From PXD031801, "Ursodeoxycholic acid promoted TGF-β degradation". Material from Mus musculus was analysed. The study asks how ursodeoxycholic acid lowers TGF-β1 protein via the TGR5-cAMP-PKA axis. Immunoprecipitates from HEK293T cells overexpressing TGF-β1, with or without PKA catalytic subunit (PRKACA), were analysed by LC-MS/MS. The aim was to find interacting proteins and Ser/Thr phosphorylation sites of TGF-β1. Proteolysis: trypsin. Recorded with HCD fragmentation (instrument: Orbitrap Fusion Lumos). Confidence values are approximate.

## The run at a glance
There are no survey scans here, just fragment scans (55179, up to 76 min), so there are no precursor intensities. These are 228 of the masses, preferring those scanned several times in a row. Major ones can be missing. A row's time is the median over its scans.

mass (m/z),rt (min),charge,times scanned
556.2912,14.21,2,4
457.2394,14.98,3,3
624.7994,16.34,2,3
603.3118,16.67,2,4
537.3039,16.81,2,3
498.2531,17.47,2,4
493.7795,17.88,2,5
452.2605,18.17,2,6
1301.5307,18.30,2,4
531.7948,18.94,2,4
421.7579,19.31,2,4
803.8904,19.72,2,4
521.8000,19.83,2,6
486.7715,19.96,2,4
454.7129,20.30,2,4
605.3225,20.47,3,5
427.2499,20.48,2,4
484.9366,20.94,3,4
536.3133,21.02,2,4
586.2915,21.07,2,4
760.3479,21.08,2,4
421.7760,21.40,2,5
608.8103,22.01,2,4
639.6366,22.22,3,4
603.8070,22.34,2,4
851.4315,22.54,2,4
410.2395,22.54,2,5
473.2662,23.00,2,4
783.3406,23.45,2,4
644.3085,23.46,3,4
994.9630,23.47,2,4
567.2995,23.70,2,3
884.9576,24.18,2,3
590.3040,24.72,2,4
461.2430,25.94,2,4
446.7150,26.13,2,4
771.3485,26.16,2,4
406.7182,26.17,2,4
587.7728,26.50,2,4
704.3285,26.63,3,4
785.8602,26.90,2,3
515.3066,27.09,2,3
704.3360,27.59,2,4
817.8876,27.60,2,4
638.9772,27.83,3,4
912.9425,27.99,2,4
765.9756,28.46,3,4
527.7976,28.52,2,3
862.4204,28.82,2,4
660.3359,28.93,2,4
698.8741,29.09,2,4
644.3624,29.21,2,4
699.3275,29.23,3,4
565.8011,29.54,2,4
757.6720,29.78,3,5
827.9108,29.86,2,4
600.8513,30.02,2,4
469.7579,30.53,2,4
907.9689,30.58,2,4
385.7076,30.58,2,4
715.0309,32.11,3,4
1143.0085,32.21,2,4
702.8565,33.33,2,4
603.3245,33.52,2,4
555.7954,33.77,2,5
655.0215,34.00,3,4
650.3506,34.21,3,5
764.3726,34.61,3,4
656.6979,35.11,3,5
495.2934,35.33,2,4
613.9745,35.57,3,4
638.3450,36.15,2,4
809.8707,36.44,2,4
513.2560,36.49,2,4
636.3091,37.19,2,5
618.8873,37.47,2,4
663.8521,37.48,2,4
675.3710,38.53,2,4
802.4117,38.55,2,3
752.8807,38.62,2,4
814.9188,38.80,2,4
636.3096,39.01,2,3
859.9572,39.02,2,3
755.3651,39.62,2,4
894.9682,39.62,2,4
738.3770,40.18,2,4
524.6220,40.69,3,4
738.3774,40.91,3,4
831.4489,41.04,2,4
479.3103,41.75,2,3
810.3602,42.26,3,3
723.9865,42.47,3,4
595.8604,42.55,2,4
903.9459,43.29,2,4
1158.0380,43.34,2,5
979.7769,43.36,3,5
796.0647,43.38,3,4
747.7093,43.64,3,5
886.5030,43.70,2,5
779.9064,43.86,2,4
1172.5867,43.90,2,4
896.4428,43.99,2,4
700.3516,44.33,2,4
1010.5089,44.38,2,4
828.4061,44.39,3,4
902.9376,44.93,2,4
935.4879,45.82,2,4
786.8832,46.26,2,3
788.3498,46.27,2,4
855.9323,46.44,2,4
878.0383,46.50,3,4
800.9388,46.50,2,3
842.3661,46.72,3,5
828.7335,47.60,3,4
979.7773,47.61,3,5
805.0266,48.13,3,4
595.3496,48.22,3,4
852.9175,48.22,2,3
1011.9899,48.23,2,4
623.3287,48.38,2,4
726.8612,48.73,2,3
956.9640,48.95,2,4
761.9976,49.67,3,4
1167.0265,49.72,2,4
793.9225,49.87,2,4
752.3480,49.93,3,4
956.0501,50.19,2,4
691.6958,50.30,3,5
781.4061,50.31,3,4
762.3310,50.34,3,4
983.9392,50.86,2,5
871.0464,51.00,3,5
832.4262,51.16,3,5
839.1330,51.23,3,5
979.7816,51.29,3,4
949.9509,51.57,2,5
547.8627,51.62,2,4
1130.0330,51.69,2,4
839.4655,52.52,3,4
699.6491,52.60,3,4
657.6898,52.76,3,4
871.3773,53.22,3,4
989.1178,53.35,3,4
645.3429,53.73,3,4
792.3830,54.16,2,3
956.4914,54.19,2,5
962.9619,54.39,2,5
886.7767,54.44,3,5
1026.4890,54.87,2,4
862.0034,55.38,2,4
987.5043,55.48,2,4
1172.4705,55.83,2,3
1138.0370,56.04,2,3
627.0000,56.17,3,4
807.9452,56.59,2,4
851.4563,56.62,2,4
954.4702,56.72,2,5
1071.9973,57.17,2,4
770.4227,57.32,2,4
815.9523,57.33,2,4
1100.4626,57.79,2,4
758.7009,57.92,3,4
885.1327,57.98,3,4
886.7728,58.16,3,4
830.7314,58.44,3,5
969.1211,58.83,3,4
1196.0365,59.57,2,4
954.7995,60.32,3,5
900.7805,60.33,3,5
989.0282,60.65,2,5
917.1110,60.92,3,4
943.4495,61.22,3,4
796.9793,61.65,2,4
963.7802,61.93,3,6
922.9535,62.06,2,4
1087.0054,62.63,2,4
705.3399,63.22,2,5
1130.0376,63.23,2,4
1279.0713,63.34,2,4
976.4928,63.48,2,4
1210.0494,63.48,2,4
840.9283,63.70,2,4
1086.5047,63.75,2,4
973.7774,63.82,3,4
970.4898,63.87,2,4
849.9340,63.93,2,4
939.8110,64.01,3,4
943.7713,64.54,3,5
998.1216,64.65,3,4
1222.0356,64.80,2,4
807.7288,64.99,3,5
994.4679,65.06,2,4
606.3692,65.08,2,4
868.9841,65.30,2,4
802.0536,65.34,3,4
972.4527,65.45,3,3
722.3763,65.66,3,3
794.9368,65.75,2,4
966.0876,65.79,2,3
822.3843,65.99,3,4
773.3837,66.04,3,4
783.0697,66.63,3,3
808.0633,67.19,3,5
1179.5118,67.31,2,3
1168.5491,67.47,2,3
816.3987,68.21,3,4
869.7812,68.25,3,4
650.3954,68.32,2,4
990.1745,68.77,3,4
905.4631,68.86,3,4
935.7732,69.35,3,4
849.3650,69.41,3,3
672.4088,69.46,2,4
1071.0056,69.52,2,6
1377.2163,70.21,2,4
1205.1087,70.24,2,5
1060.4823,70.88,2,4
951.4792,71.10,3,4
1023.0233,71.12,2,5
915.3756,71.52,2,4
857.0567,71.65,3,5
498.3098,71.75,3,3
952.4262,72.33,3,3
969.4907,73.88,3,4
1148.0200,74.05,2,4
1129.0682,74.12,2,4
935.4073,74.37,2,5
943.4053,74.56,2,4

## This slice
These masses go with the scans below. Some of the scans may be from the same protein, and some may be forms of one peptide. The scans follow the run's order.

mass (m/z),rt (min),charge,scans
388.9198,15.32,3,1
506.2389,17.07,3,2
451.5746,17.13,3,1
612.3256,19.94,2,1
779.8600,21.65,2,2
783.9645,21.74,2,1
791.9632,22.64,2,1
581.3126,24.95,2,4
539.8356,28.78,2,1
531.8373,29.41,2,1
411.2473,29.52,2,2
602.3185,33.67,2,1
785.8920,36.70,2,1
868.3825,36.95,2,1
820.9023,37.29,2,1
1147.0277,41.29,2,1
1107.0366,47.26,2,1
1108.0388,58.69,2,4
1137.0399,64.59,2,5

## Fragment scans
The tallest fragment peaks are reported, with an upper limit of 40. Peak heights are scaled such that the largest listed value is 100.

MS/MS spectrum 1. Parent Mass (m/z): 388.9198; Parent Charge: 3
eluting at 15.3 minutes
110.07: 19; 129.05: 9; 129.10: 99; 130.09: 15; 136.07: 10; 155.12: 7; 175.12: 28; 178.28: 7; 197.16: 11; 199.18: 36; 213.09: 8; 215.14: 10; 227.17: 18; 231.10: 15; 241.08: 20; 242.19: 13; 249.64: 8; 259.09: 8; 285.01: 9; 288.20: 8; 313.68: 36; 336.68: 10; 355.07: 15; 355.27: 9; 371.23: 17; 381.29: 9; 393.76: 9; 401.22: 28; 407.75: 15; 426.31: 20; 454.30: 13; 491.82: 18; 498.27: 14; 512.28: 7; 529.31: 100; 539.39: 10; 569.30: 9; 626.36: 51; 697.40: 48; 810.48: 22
Potential peptides:
1) IKIIAPPERK (confident)
Source protein: Actin, cytoplasmic 2 (Actg1, P63260) (or a close relative)
Marked peaks: y4 529.31 | y1-H2O 129.10 | y5 626.36 | y6 697.40 | y5++ 313.68 | y7 810.48 | KIIA internal 426.31 | y1-NH3 130.09 | b2 242.19 | b5 539.39 | b3 355.27 | y4-NH3 512.28

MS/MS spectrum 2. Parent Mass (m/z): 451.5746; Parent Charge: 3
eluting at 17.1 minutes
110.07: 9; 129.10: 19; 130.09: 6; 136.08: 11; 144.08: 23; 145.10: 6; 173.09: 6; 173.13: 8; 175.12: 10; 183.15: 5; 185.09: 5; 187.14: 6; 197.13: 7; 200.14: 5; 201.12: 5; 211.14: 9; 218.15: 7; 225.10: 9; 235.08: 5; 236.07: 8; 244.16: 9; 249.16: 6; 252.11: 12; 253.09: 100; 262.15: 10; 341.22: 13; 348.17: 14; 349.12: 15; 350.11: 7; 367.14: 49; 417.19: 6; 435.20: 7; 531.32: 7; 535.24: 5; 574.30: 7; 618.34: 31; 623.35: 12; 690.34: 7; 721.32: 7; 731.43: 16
Potential peptides:
1) TSAENDFVTIKK (tentative)
Source protein: Keratin, type II cytoskeletal 2 epidermal (Krt2, Q3TTY5) (or a close relative), if the peptide is right
Marked peaks: y1-H2O 129.10 | y10-NH3++ 574.30 | y1-NH3 130.09

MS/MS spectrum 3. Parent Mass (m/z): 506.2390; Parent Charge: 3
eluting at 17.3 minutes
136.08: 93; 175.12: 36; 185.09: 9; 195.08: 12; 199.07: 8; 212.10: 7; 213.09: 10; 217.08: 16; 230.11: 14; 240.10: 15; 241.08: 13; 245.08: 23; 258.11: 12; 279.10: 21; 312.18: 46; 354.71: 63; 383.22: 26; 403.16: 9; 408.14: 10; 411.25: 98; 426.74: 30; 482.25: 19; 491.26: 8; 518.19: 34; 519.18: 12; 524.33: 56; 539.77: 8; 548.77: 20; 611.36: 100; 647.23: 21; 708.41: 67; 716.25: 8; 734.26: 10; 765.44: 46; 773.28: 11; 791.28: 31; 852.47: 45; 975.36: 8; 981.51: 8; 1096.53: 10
Potential peptides:
1) QEYDESGPSIVHR (confident)
Source protein: Actin, cytoplasmic 2 (Actg1, P63260) (or a close relative)
Marked peaks: y5 611.36 | y3 411.25 | imm. Y 136.08 | y6 708.41 | y6++ 354.71 | y4 524.33 | y7 765.44 | y2 312.18 | y8 852.47 | y1 175.12 | b4-H2O 518.19 | b7-H2O 791.28 | y8++ 426.74 | y7++ 383.22 | DE internal 245.08 | b5-H2O 647.23 | YD internal 279.10 | y10++ 548.77 | y9-H2O++ 482.25 | ES internal 217.08 | b2-H2O 240.10 | a2 230.11 | b2-NH3 241.08 | b2 258.11 | y10 1096.53 | EYD internal 408.14 | b6-H2O 734.26 | PS internal 185.09 | b3-H2O 403.16 | y9++ 491.26 | b9-H2O 975.36 | y9 981.51 | ES-H2O internal 199.07 | y10-H2O++ 539.77

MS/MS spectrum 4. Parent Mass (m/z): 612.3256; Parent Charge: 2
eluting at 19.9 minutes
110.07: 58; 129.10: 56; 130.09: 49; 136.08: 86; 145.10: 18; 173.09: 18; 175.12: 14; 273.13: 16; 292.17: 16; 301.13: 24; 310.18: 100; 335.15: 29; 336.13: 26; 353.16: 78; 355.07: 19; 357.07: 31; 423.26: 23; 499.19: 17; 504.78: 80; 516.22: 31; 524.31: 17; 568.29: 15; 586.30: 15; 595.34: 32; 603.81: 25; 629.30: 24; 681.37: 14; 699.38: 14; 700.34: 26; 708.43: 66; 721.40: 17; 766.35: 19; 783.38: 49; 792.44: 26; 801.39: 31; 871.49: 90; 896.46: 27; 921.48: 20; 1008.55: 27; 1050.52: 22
Potential peptides:
1) TNHYLATLYK (confident)
Marked peaks: y2 310.18 | y7 871.49 | imm. Y 136.08 | y8++ 504.78 | b3 353.16 | y6 708.43 | imm. H 110.07 | y1-H2O 129.10 | b7-H2O 783.38 | y1-NH3 130.09 | y5 595.34 | b7 801.39 | b4 516.22 | b3-H2O 335.15 | y8 1008.55 | b8-H2O 896.46 | b3-NH3 336.13 | b6 700.34 | prec-NH3++ 603.81 | b5 629.30 | HY internal 301.13 | y3 423.26 | AT-CO internal 145.10 | AT internal 173.09 | b4-NH3 499.19 | y4 524.31 | HY-CO internal 273.13 | y2-H2O 292.17

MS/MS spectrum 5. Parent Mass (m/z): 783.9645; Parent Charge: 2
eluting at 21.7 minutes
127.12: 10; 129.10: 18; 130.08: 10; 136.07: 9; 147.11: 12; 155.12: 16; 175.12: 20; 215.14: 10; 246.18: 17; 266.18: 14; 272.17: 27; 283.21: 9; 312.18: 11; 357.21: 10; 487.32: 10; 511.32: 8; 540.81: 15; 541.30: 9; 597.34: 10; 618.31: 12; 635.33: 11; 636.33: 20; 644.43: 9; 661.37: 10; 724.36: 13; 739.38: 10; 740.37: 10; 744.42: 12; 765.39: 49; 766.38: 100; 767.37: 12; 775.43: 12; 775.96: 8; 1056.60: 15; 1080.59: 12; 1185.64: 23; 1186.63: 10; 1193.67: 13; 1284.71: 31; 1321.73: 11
Potential peptides:
1) [Delta:H(2)C(2)]-KKVEAQLQELQVK (fairly confident)
Marked peaks: y11 1284.71 | y10 1185.64 | y1-H2O 129.10 | y2 246.18 | b1 155.12 | b9++ 540.81 | y9 1056.60 | b2-NH3 266.18 | b10 1193.67 | prec-NH3++ 775.43 | y6 744.42 | b9 1080.59 | y1 147.11 | b11 1321.73 | b10++ 597.34 | b11++ 661.37 | y1-NH3 130.08 | y4 487.32 | a1 127.12 | y3-NH3 357.21 | b2 283.21 | b4 511.32

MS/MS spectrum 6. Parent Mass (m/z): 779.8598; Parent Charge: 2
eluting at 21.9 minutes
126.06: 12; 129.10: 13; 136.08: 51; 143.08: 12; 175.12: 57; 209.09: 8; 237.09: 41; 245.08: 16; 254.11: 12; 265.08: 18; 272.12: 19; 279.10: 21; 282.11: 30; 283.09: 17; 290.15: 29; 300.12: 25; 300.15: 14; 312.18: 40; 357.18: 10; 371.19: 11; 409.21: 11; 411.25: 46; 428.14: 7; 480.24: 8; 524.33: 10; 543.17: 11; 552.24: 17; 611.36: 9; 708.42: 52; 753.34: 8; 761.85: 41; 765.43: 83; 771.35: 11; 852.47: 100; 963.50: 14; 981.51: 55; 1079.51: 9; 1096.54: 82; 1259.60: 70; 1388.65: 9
Compared with scan 3, this peptide measures about 42.01 Da heavier. Recurring here: that scan's y3, y4, y5, y6, y7, y8, y9 and y10. Moved by the same mass: scan 3's b2 to 300.12.
Potential peptides:
1) [Acetyl]-QEYDESGPSIVHR (leaning)
Source protein: Actin, cytoplasmic 2 (Actg1, P63260) (or a close relative), if the peptide is right
Marked peaks: y8 852.47 | y7 765.43 | y10 1096.54 | y11 1259.60 | y1 175.12 | y9 981.51 | y6 708.42 | imm. Y 136.08 | y3 411.25 | y2 312.18 | b2-H2O 282.11 | b2 300.12 | YD internal 279.10 | a2 272.12 | b2-NH3 283.09 | DE internal 245.08 | y9-H2O 963.50 | a1 143.08 | prec-NH3++ 771.35 | y4 524.33 | y12 1388.65 | y10-NH3 1079.51 | y5 611.36

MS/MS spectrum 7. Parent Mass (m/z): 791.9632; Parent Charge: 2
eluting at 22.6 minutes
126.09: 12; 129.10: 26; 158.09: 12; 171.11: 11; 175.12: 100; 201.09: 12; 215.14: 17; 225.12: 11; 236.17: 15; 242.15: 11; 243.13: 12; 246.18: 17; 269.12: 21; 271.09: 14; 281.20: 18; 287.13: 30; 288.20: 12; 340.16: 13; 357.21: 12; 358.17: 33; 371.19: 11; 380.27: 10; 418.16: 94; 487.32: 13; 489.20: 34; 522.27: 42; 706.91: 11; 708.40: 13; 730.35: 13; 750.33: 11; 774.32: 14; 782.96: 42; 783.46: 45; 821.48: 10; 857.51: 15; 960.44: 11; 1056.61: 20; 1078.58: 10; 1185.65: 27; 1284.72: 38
Relative to scan 5, this peptide measures about 16.00 Da heavier. Shared peaks include that scan's y2, y4, y9, y10 and y11. Moved by the same mass: that scan's b1 to 171.11.
Potential peptides:
1) [Acetyl]-KKVEAQLQELQVK (fairly confident)
Marked peaks: prec-H2O++ isotope 783.46 | prec-H2O++ 782.96 | y11 1284.72 | y10 1185.65 | y1-H2O 129.10 | y9 1056.61 | b2-H2O 281.20 | y2 246.18 | y7 857.51 | b6-H2O 708.40 | y4 487.32 | y3-NH3 357.21 | b1 171.11 | LQE internal 371.19 | y12++ 706.91 | b9-H2O 1078.58 | b7-H2O 821.48 | b3-H2O 380.27

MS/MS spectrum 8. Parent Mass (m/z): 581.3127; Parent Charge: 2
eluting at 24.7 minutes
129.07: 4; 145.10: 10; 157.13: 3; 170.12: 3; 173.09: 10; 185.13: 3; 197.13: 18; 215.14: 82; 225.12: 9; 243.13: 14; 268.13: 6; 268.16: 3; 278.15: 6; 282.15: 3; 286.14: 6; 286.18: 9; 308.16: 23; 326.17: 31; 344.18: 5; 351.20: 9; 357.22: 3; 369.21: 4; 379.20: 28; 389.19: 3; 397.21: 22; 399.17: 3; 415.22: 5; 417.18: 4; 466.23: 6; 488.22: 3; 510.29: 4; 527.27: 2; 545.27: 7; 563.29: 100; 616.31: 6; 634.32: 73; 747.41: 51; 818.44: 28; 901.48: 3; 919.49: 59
Potential peptides:
1) EITALAPSTMK (confident)
Source protein: Actin, cytoplasmic 2 (Actg1, P63260) (or a close relative)
Marked peaks: y5 563.29 | a2 215.14 | y6 634.32 | y9 919.49 | y7 747.41 | b3-H2O 326.17 | y3 379.20 | y8 818.44 | b4-H2O 397.21 | b2 243.13 | TA-CO internal 145.10 | TA internal 173.09 | b2-H2O 225.12 | ITA internal 286.18 | y5-H2O 545.27 | y4 466.23 | y2 278.15 | PST internal 286.14 | PST-H2O internal 268.13 | y6-H2O 616.31 | b3 344.18 | b4 415.22 | PSTM internal 417.18 | LAPS internal 369.21 | b5-H2O 510.29 | AL internal 185.13 | y5++ 282.15 | AL-CO internal 157.13 | ITA-H2O internal 268.16 | y9-H2O 901.48

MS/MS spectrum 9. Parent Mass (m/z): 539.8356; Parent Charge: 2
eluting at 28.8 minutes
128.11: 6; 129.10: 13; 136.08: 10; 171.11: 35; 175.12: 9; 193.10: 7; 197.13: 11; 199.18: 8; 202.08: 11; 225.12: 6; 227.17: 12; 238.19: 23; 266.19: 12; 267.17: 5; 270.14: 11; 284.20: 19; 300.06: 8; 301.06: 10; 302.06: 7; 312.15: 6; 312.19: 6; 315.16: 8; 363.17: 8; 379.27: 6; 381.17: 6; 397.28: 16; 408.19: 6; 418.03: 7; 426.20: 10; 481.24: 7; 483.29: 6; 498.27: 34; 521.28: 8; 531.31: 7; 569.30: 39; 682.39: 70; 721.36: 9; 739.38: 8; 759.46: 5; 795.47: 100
Potential peptides:
1) [Acetyl]-IKIIAPPER (leaning)
2) IK[Acetyl]IIAPPER (doubtful)
Too few site-determining ions to place the modification firmly.
Source protein: Actin, cytoplasmic 2 (Actg1, P63260) (or a close relative)
Marked peaks (best match): y7 795.47 | y6 682.39 | y5 569.30 | y4 498.27 | b2 284.20 | b3 397.28 | II internal 227.17 | b2-H2O 266.19 | y1 175.12 | II-CO internal 199.18 | y4-NH3 481.24 | a1 128.11 | b3-H2O 379.27 | b2-NH3 267.17

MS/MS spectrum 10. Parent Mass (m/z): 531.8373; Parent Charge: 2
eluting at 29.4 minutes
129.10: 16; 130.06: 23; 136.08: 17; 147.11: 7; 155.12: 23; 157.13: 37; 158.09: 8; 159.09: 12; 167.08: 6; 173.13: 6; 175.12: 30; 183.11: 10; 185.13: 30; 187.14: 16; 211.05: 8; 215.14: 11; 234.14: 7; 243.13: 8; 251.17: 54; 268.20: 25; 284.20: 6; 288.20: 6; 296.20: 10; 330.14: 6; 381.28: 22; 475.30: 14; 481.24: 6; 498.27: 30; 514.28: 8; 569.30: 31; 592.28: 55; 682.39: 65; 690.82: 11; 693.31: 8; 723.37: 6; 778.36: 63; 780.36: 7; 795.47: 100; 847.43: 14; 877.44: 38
Potential peptides:
1) [Delta:H(2)C(2)]-IKIIAPPER (leaning)
Source protein: Actin, cytoplasmic 2 (Actg1, P63260) (or a close relative), if the peptide is right
Marked peaks: y7 795.47 | y6 682.39 | b2-NH3 251.17 | IA-CO internal 157.13 | y5 569.30 | y1 175.12 | IA internal 185.13 | y4 498.27 | b2 268.20 | b3 381.28 | y1-NH3 158.09 | y4-NH3 481.24

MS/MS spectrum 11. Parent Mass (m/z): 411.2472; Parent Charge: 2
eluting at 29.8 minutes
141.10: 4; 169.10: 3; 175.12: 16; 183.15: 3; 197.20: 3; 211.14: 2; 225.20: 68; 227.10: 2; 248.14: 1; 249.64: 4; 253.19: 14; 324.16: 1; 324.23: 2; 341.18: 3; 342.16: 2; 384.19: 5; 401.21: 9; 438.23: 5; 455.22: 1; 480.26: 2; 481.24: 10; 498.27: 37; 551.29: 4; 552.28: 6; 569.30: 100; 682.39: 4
Potential peptides:
1) [Delta:H(2)C(2)]-IIAPPER (fairly confident)
Source protein: Actin, cytoplasmic 2 (Actg1, P63260) (or a close relative)
Marked peaks: y5 569.30 | a2 225.20 | y4 498.27 | y1 175.12 | b2 253.19 | y4-NH3 481.24 | y3 401.21 | y5-NH3 552.28 | y3-NH3 384.19 | y5-H2O 551.29 | y4++ 249.64 | AP-CO internal 141.10 | y6 682.39 | AP internal 169.10 | y4-H2O 480.26 | b3 324.23 | PE internal 227.10 | PPE internal 324.16

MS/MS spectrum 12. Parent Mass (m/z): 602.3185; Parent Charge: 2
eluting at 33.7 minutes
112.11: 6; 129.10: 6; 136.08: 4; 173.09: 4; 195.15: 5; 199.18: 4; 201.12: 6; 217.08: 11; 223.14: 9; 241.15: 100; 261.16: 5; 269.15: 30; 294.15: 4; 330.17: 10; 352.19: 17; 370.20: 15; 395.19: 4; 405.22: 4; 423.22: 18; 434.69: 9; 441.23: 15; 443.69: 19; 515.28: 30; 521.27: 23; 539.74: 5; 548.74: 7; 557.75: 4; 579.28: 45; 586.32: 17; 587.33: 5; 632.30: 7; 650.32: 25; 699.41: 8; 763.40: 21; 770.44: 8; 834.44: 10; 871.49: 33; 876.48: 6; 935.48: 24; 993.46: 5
Potential peptides:
1) [Delta:H(2)C(2)]-EITALAPSTM[Oxidation]K (fairly confident)
Source protein: Actin, cytoplasmic 2 (Actg1, P63260) (or a close relative)
Marked peaks: a2 241.15 | y5 579.28 | y9-CH4SO 871.49 | b2 269.15 | y5-CH4SO 515.28 | y6 650.32 | y9 935.48 | y7 763.40 | b4-H2O 423.22 | y6-CH4SO 586.32 | b3-H2O 352.19 | b4 441.23 | b3 370.20 | y8 834.44 | y8-CH4SO 770.44 | y7-CH4SO 699.41 | y6-H2O 632.30 | y1-H2O 129.10 | TA internal 173.09 | y2 294.15

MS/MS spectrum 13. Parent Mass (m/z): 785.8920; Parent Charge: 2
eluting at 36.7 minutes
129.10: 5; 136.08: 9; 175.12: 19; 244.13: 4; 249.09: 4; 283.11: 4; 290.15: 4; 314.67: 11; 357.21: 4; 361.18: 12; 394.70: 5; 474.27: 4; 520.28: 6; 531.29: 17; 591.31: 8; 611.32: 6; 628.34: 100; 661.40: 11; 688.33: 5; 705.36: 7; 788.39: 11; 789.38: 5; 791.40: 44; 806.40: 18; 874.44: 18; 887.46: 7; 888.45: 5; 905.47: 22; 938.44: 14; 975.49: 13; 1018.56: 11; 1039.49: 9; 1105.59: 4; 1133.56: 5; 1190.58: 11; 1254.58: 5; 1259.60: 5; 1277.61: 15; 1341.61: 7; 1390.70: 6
Potential peptides:
1) KDLYANTVLSGGTTM (confident)
Source protein: Actin, cytoplasmic 2 (Actg1, P63260) (or a close relative)
Marked peaks: b8 905.47 | b7 806.40 | b9 1018.56 | b7-H2O 788.39 | imm. Y 136.08 | b5 591.31 | b8-H2O 887.46 | b6 705.36 | b4 520.28 | b7-NH3 789.38 | b7-H2O++ 394.70 | b8-NH3 888.45 | b6-NH3 688.33 | b3 357.21 | b10 1105.59 | b2 244.13

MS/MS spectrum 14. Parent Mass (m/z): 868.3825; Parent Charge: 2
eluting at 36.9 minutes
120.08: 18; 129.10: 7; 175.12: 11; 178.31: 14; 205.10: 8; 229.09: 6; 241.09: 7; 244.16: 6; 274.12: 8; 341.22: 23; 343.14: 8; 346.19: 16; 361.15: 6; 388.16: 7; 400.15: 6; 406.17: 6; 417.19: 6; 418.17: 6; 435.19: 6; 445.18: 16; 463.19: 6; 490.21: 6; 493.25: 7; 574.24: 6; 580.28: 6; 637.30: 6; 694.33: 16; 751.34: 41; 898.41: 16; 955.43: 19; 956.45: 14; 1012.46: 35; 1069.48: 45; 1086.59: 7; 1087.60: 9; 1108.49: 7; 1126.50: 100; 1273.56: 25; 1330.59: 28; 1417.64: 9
Potential peptides:
1) FGGGSGFGGGGFGGGSFGGGR (confident)
Source protein: Keratin, type II cytoskeletal 2 epidermal (Krt2, Q3TTY5) (or a close relative)
Marked peaks: y14 1126.50 | y13 1069.48 | y9 751.34 | y12 1012.46 | y16 1330.59 | y15 1273.56 | y11 955.43 | imm. F 120.08 | b6-H2O 445.18 | y4 346.19 | y8 694.33 | y10 898.41 | y1 175.12 | y17 1417.64 | b2 205.10 | b5-H2O 388.16 | y14-H2O 1108.49 | y5 493.25 | y6 580.28 | b5 406.17 | GGGG internal 229.09 | y7 637.30 | a6 435.19 | b6 463.19

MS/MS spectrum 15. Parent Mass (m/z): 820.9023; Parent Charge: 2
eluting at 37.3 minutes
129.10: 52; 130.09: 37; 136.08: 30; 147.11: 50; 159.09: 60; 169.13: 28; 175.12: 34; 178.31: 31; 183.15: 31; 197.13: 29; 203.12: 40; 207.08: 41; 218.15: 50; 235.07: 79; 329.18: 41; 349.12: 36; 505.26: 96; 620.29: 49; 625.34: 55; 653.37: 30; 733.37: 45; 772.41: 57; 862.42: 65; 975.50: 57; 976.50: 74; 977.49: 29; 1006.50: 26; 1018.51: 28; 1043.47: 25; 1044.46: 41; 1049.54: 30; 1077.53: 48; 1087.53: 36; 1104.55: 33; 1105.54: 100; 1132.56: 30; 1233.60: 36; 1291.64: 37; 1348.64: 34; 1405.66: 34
Potential peptides:
1) MVLTNYM[Oxidation]FPQQPR (leaning)
2) M[Oxidation]VLTNYMFPQQPR (doubtful)
Too few site-determining ions to place the modification firmly.
Marked peaks (best match): y6 772.41 | y5 625.34 | a2 203.12 | y10-CH4SO 1233.60 | y1 175.12 | imm. Y 136.08 | y8-CH4SO 1018.51

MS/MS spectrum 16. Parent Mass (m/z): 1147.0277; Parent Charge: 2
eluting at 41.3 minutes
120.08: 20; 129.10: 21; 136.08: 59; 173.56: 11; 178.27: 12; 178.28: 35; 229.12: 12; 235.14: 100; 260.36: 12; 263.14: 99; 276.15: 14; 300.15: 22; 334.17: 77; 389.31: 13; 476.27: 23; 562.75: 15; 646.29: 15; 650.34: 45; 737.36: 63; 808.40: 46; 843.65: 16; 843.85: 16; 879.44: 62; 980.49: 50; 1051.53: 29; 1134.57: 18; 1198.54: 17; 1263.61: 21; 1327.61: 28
Potential peptides:
1) YVALDFEQEM[Oxidation]ATAASSSSLEK (confident)
Source protein: Actin, cytoplasmic 2 (Actg1, P63260) (or a close relative)
Marked peaks: a2 235.14 | b2 263.14 | b3 334.17 | y7 737.36 | y9 879.44 | imm. Y 136.08 | y10 980.49 | y8 808.40 | y6 650.34 | y11 1051.53 | y13 1327.61 | y4 476.27 | ALD internal 300.15 | y13-CH4SO 1263.61 | y1-H2O 129.10 | imm. F 120.08 | y12 1198.54 | y2 276.15 | LD internal 229.12

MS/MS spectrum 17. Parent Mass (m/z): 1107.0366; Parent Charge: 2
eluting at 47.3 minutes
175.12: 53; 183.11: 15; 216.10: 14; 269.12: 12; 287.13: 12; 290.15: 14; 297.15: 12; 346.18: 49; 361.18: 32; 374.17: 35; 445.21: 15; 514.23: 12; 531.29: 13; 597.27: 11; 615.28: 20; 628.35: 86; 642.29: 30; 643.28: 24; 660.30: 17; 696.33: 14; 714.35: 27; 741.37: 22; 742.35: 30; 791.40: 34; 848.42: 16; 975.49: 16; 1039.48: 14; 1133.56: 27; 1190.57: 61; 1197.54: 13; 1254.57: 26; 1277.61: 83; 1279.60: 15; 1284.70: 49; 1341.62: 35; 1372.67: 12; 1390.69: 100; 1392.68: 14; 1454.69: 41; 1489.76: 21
Potential peptides:
1) D[Dehydrated]LYANTVLSGGTTM[Oxidation]YPGIADR (tentative)
2) D[Dehydrated]LYANTVLSGGTTM[Oxidation]YPGLADR (tentative)
Leucine and isoleucine cannot be told apart here.
Source protein: Actin, cytoplasmic 2 (Actg1, P63260) (or a close relative)
Marked peaks (best match): y14-CH4SO 1390.69 | y6 628.35 | y13-CH4SO 1277.61 | y12-CH4SO 1190.57 | y1 175.12 | a3 346.18 | y14 1454.69 | y13 1341.62 | b3 374.17 | y7 791.40 | y3 361.18 | b7-NH3 742.35 | b6-H2O 642.29 | y11-CH4SO 1133.56 | y12 1254.57 | b6-NH3 643.28 | b7-H2O 741.37 | y15-CH4SO 1489.76 | b6 660.30 | y9-CH4SO 975.49 | b4 445.21 | a2 183.11 | y9 1039.48 | NT internal 216.10 | y2 290.15 | y5 531.29 | y11 1197.54 | ANT internal 287.13 | ANT-H2O internal 269.12

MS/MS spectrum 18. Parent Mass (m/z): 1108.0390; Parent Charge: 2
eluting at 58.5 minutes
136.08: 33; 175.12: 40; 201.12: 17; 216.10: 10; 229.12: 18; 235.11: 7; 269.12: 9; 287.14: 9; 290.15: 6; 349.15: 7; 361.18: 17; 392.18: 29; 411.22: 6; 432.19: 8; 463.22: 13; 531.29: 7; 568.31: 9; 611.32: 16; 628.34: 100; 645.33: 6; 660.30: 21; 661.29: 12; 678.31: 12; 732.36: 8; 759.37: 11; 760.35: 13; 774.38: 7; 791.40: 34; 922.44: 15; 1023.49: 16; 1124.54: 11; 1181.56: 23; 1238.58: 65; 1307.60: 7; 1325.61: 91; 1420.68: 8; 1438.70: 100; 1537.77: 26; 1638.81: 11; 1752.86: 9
Potential peptides:
1) DLYANTVLSGGTTMYPGIADR (tentative)
2) DLYANTVLSGGTTMYPGLADR (tentative)
Leucine and isoleucine cannot be told apart here.
Source protein: Actin, cytoplasmic 2 (Actg1, P63260) (or a close relative)
Marked peaks (best match): y6 628.34 | y14 1438.70 | y13 1325.61 | y12 1238.58 | y1 175.12 | y7 791.40 | imm. Y 136.08 | b3 392.18 | y15 1537.77 | y11 1181.56 | b6-H2O 660.30 | b2 229.12 | y3 361.18 | a2 201.12 | y6-NH3 611.32 | y9 1023.49 | y8 922.44 | b4 463.22 | b7-NH3 760.35 | b6 678.31 | y16 1638.81 | b7-H2O 759.37 | y10 1124.54 | NT internal 216.10 | y17 1752.86 | ANT-H2O internal 269.12 | ANT internal 287.14 | y14-H2O 1420.68 | YAN internal 349.15 | y5 531.29 | y7-NH3 774.38 | YA internal 235.11 | y13-H2O 1307.60 | y2 290.15

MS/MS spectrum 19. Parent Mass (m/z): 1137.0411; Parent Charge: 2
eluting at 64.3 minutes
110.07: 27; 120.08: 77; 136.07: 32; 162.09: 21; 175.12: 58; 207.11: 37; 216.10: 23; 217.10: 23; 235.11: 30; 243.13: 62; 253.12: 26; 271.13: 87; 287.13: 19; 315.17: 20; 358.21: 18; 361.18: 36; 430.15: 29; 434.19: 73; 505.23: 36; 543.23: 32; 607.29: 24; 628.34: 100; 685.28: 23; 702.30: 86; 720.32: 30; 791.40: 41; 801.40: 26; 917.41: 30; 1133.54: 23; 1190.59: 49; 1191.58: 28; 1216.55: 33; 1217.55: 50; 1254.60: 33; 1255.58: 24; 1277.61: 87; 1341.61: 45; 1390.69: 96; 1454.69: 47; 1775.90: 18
Potential peptides:
1) [Acetyl]-DLYANTVLSGGTTM[Oxidation]YPGIADR (tentative)
2) [Acetyl]-DLYANTVLSGGTTM[Oxidation]YPGLADR (tentative)
Leucine and isoleucine cannot be told apart here.
Source protein: Actin, cytoplasmic 2 (Actg1, P63260) (or a close relative)
Marked peaks (best match): y6 628.34 | y14-CH4SO 1390.69 | b2 271.13 | y13-CH4SO 1277.61 | b6-H2O 702.30 | b3 434.19 | a2 243.13 | y1 175.12 | b12-NH3 1217.55 | y14 1454.69 | y13 1341.61 | y7 791.40 | YA-CO internal 207.11 | y3 361.18 | b4 505.23 | imm. Y 136.07 | b6 720.32 | YA internal 235.11 | b2-H2O 253.12 | b11 1133.54 | NT internal 216.10 | NTV internal 315.17 | ANT internal 287.13 | y18-CH4SO 1775.90

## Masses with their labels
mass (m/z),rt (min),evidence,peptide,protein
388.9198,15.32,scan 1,IKIIAPPERK,Actg1 (or a close relative)
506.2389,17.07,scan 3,QEYDESGPSIVHR,Actg1 (or a close relative)
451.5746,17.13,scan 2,TSAENDFVTIKK (uncertain),"Krt2 (or a close relative), if the peptide is right"
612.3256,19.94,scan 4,TNHYLATLYK,-
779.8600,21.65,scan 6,[Acetyl]-QEYDESGPSIVHR (uncertain),"Actg1 (or a close relative), if the peptide is right"
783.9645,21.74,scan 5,[Delta:H(2)C(2)]-KKVEAQLQELQVK,-
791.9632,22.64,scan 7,[Acetyl]-KKVEAQLQELQVK,-
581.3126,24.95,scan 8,EITALAPSTMK,Actg1 (or a close relative)
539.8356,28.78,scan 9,[Acetyl]-IKIIAPPER (site uncertain),Actg1 (or a close relative)
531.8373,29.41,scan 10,[Delta:H(2)C(2)]-IKIIAPPER (uncertain),"Actg1 (or a close relative), if the peptide is right"
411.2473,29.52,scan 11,[Delta:H(2)C(2)]-IIAPPER,Actg1 (or a close relative)
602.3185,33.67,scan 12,[Delta:H(2)C(2)]-EITALAPSTM[Oxidation]K,Actg1 (or a close relative)
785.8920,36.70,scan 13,KDLYANTVLSGGTTM,Actg1 (or a close relative)
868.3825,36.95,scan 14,FGGGSGFGGGGFGGGSFGGGR,Krt2 (or a close relative)
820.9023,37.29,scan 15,MVLTNYM[Oxidation]FPQQPR (site uncertain),-
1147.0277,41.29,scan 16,YVALDFEQEM[Oxidation]ATAASSSSLEK,Actg1 (or a close relative)
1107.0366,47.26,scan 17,D[Dehydrated]LYANTVLSGGTTM[Oxidation]YPGIADR (I or L uncertain),Actg1 (or a close relative)
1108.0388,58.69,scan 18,DLYANTVLSGGTTMYPGIADR (I or L uncertain),Actg1 (or a close relative)
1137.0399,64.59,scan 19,[Acetyl]-DLYANTVLSGGTTM[Oxidation]YPGIADR (I or L uncertain),Actg1 (or a close relative)

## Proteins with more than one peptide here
- Scans 1, 3, 8, 9, 11, 12, 13, 16, 17, 18 and 19: 8 peptides of Actin, cytoplasmic 2 (Actg1, P63260). These scans cover residues 218-238, 291-312, 316-336 and 360-372 of its 375 residues. Each could also come from a close relative. Scans 6 and 10 may belong here too.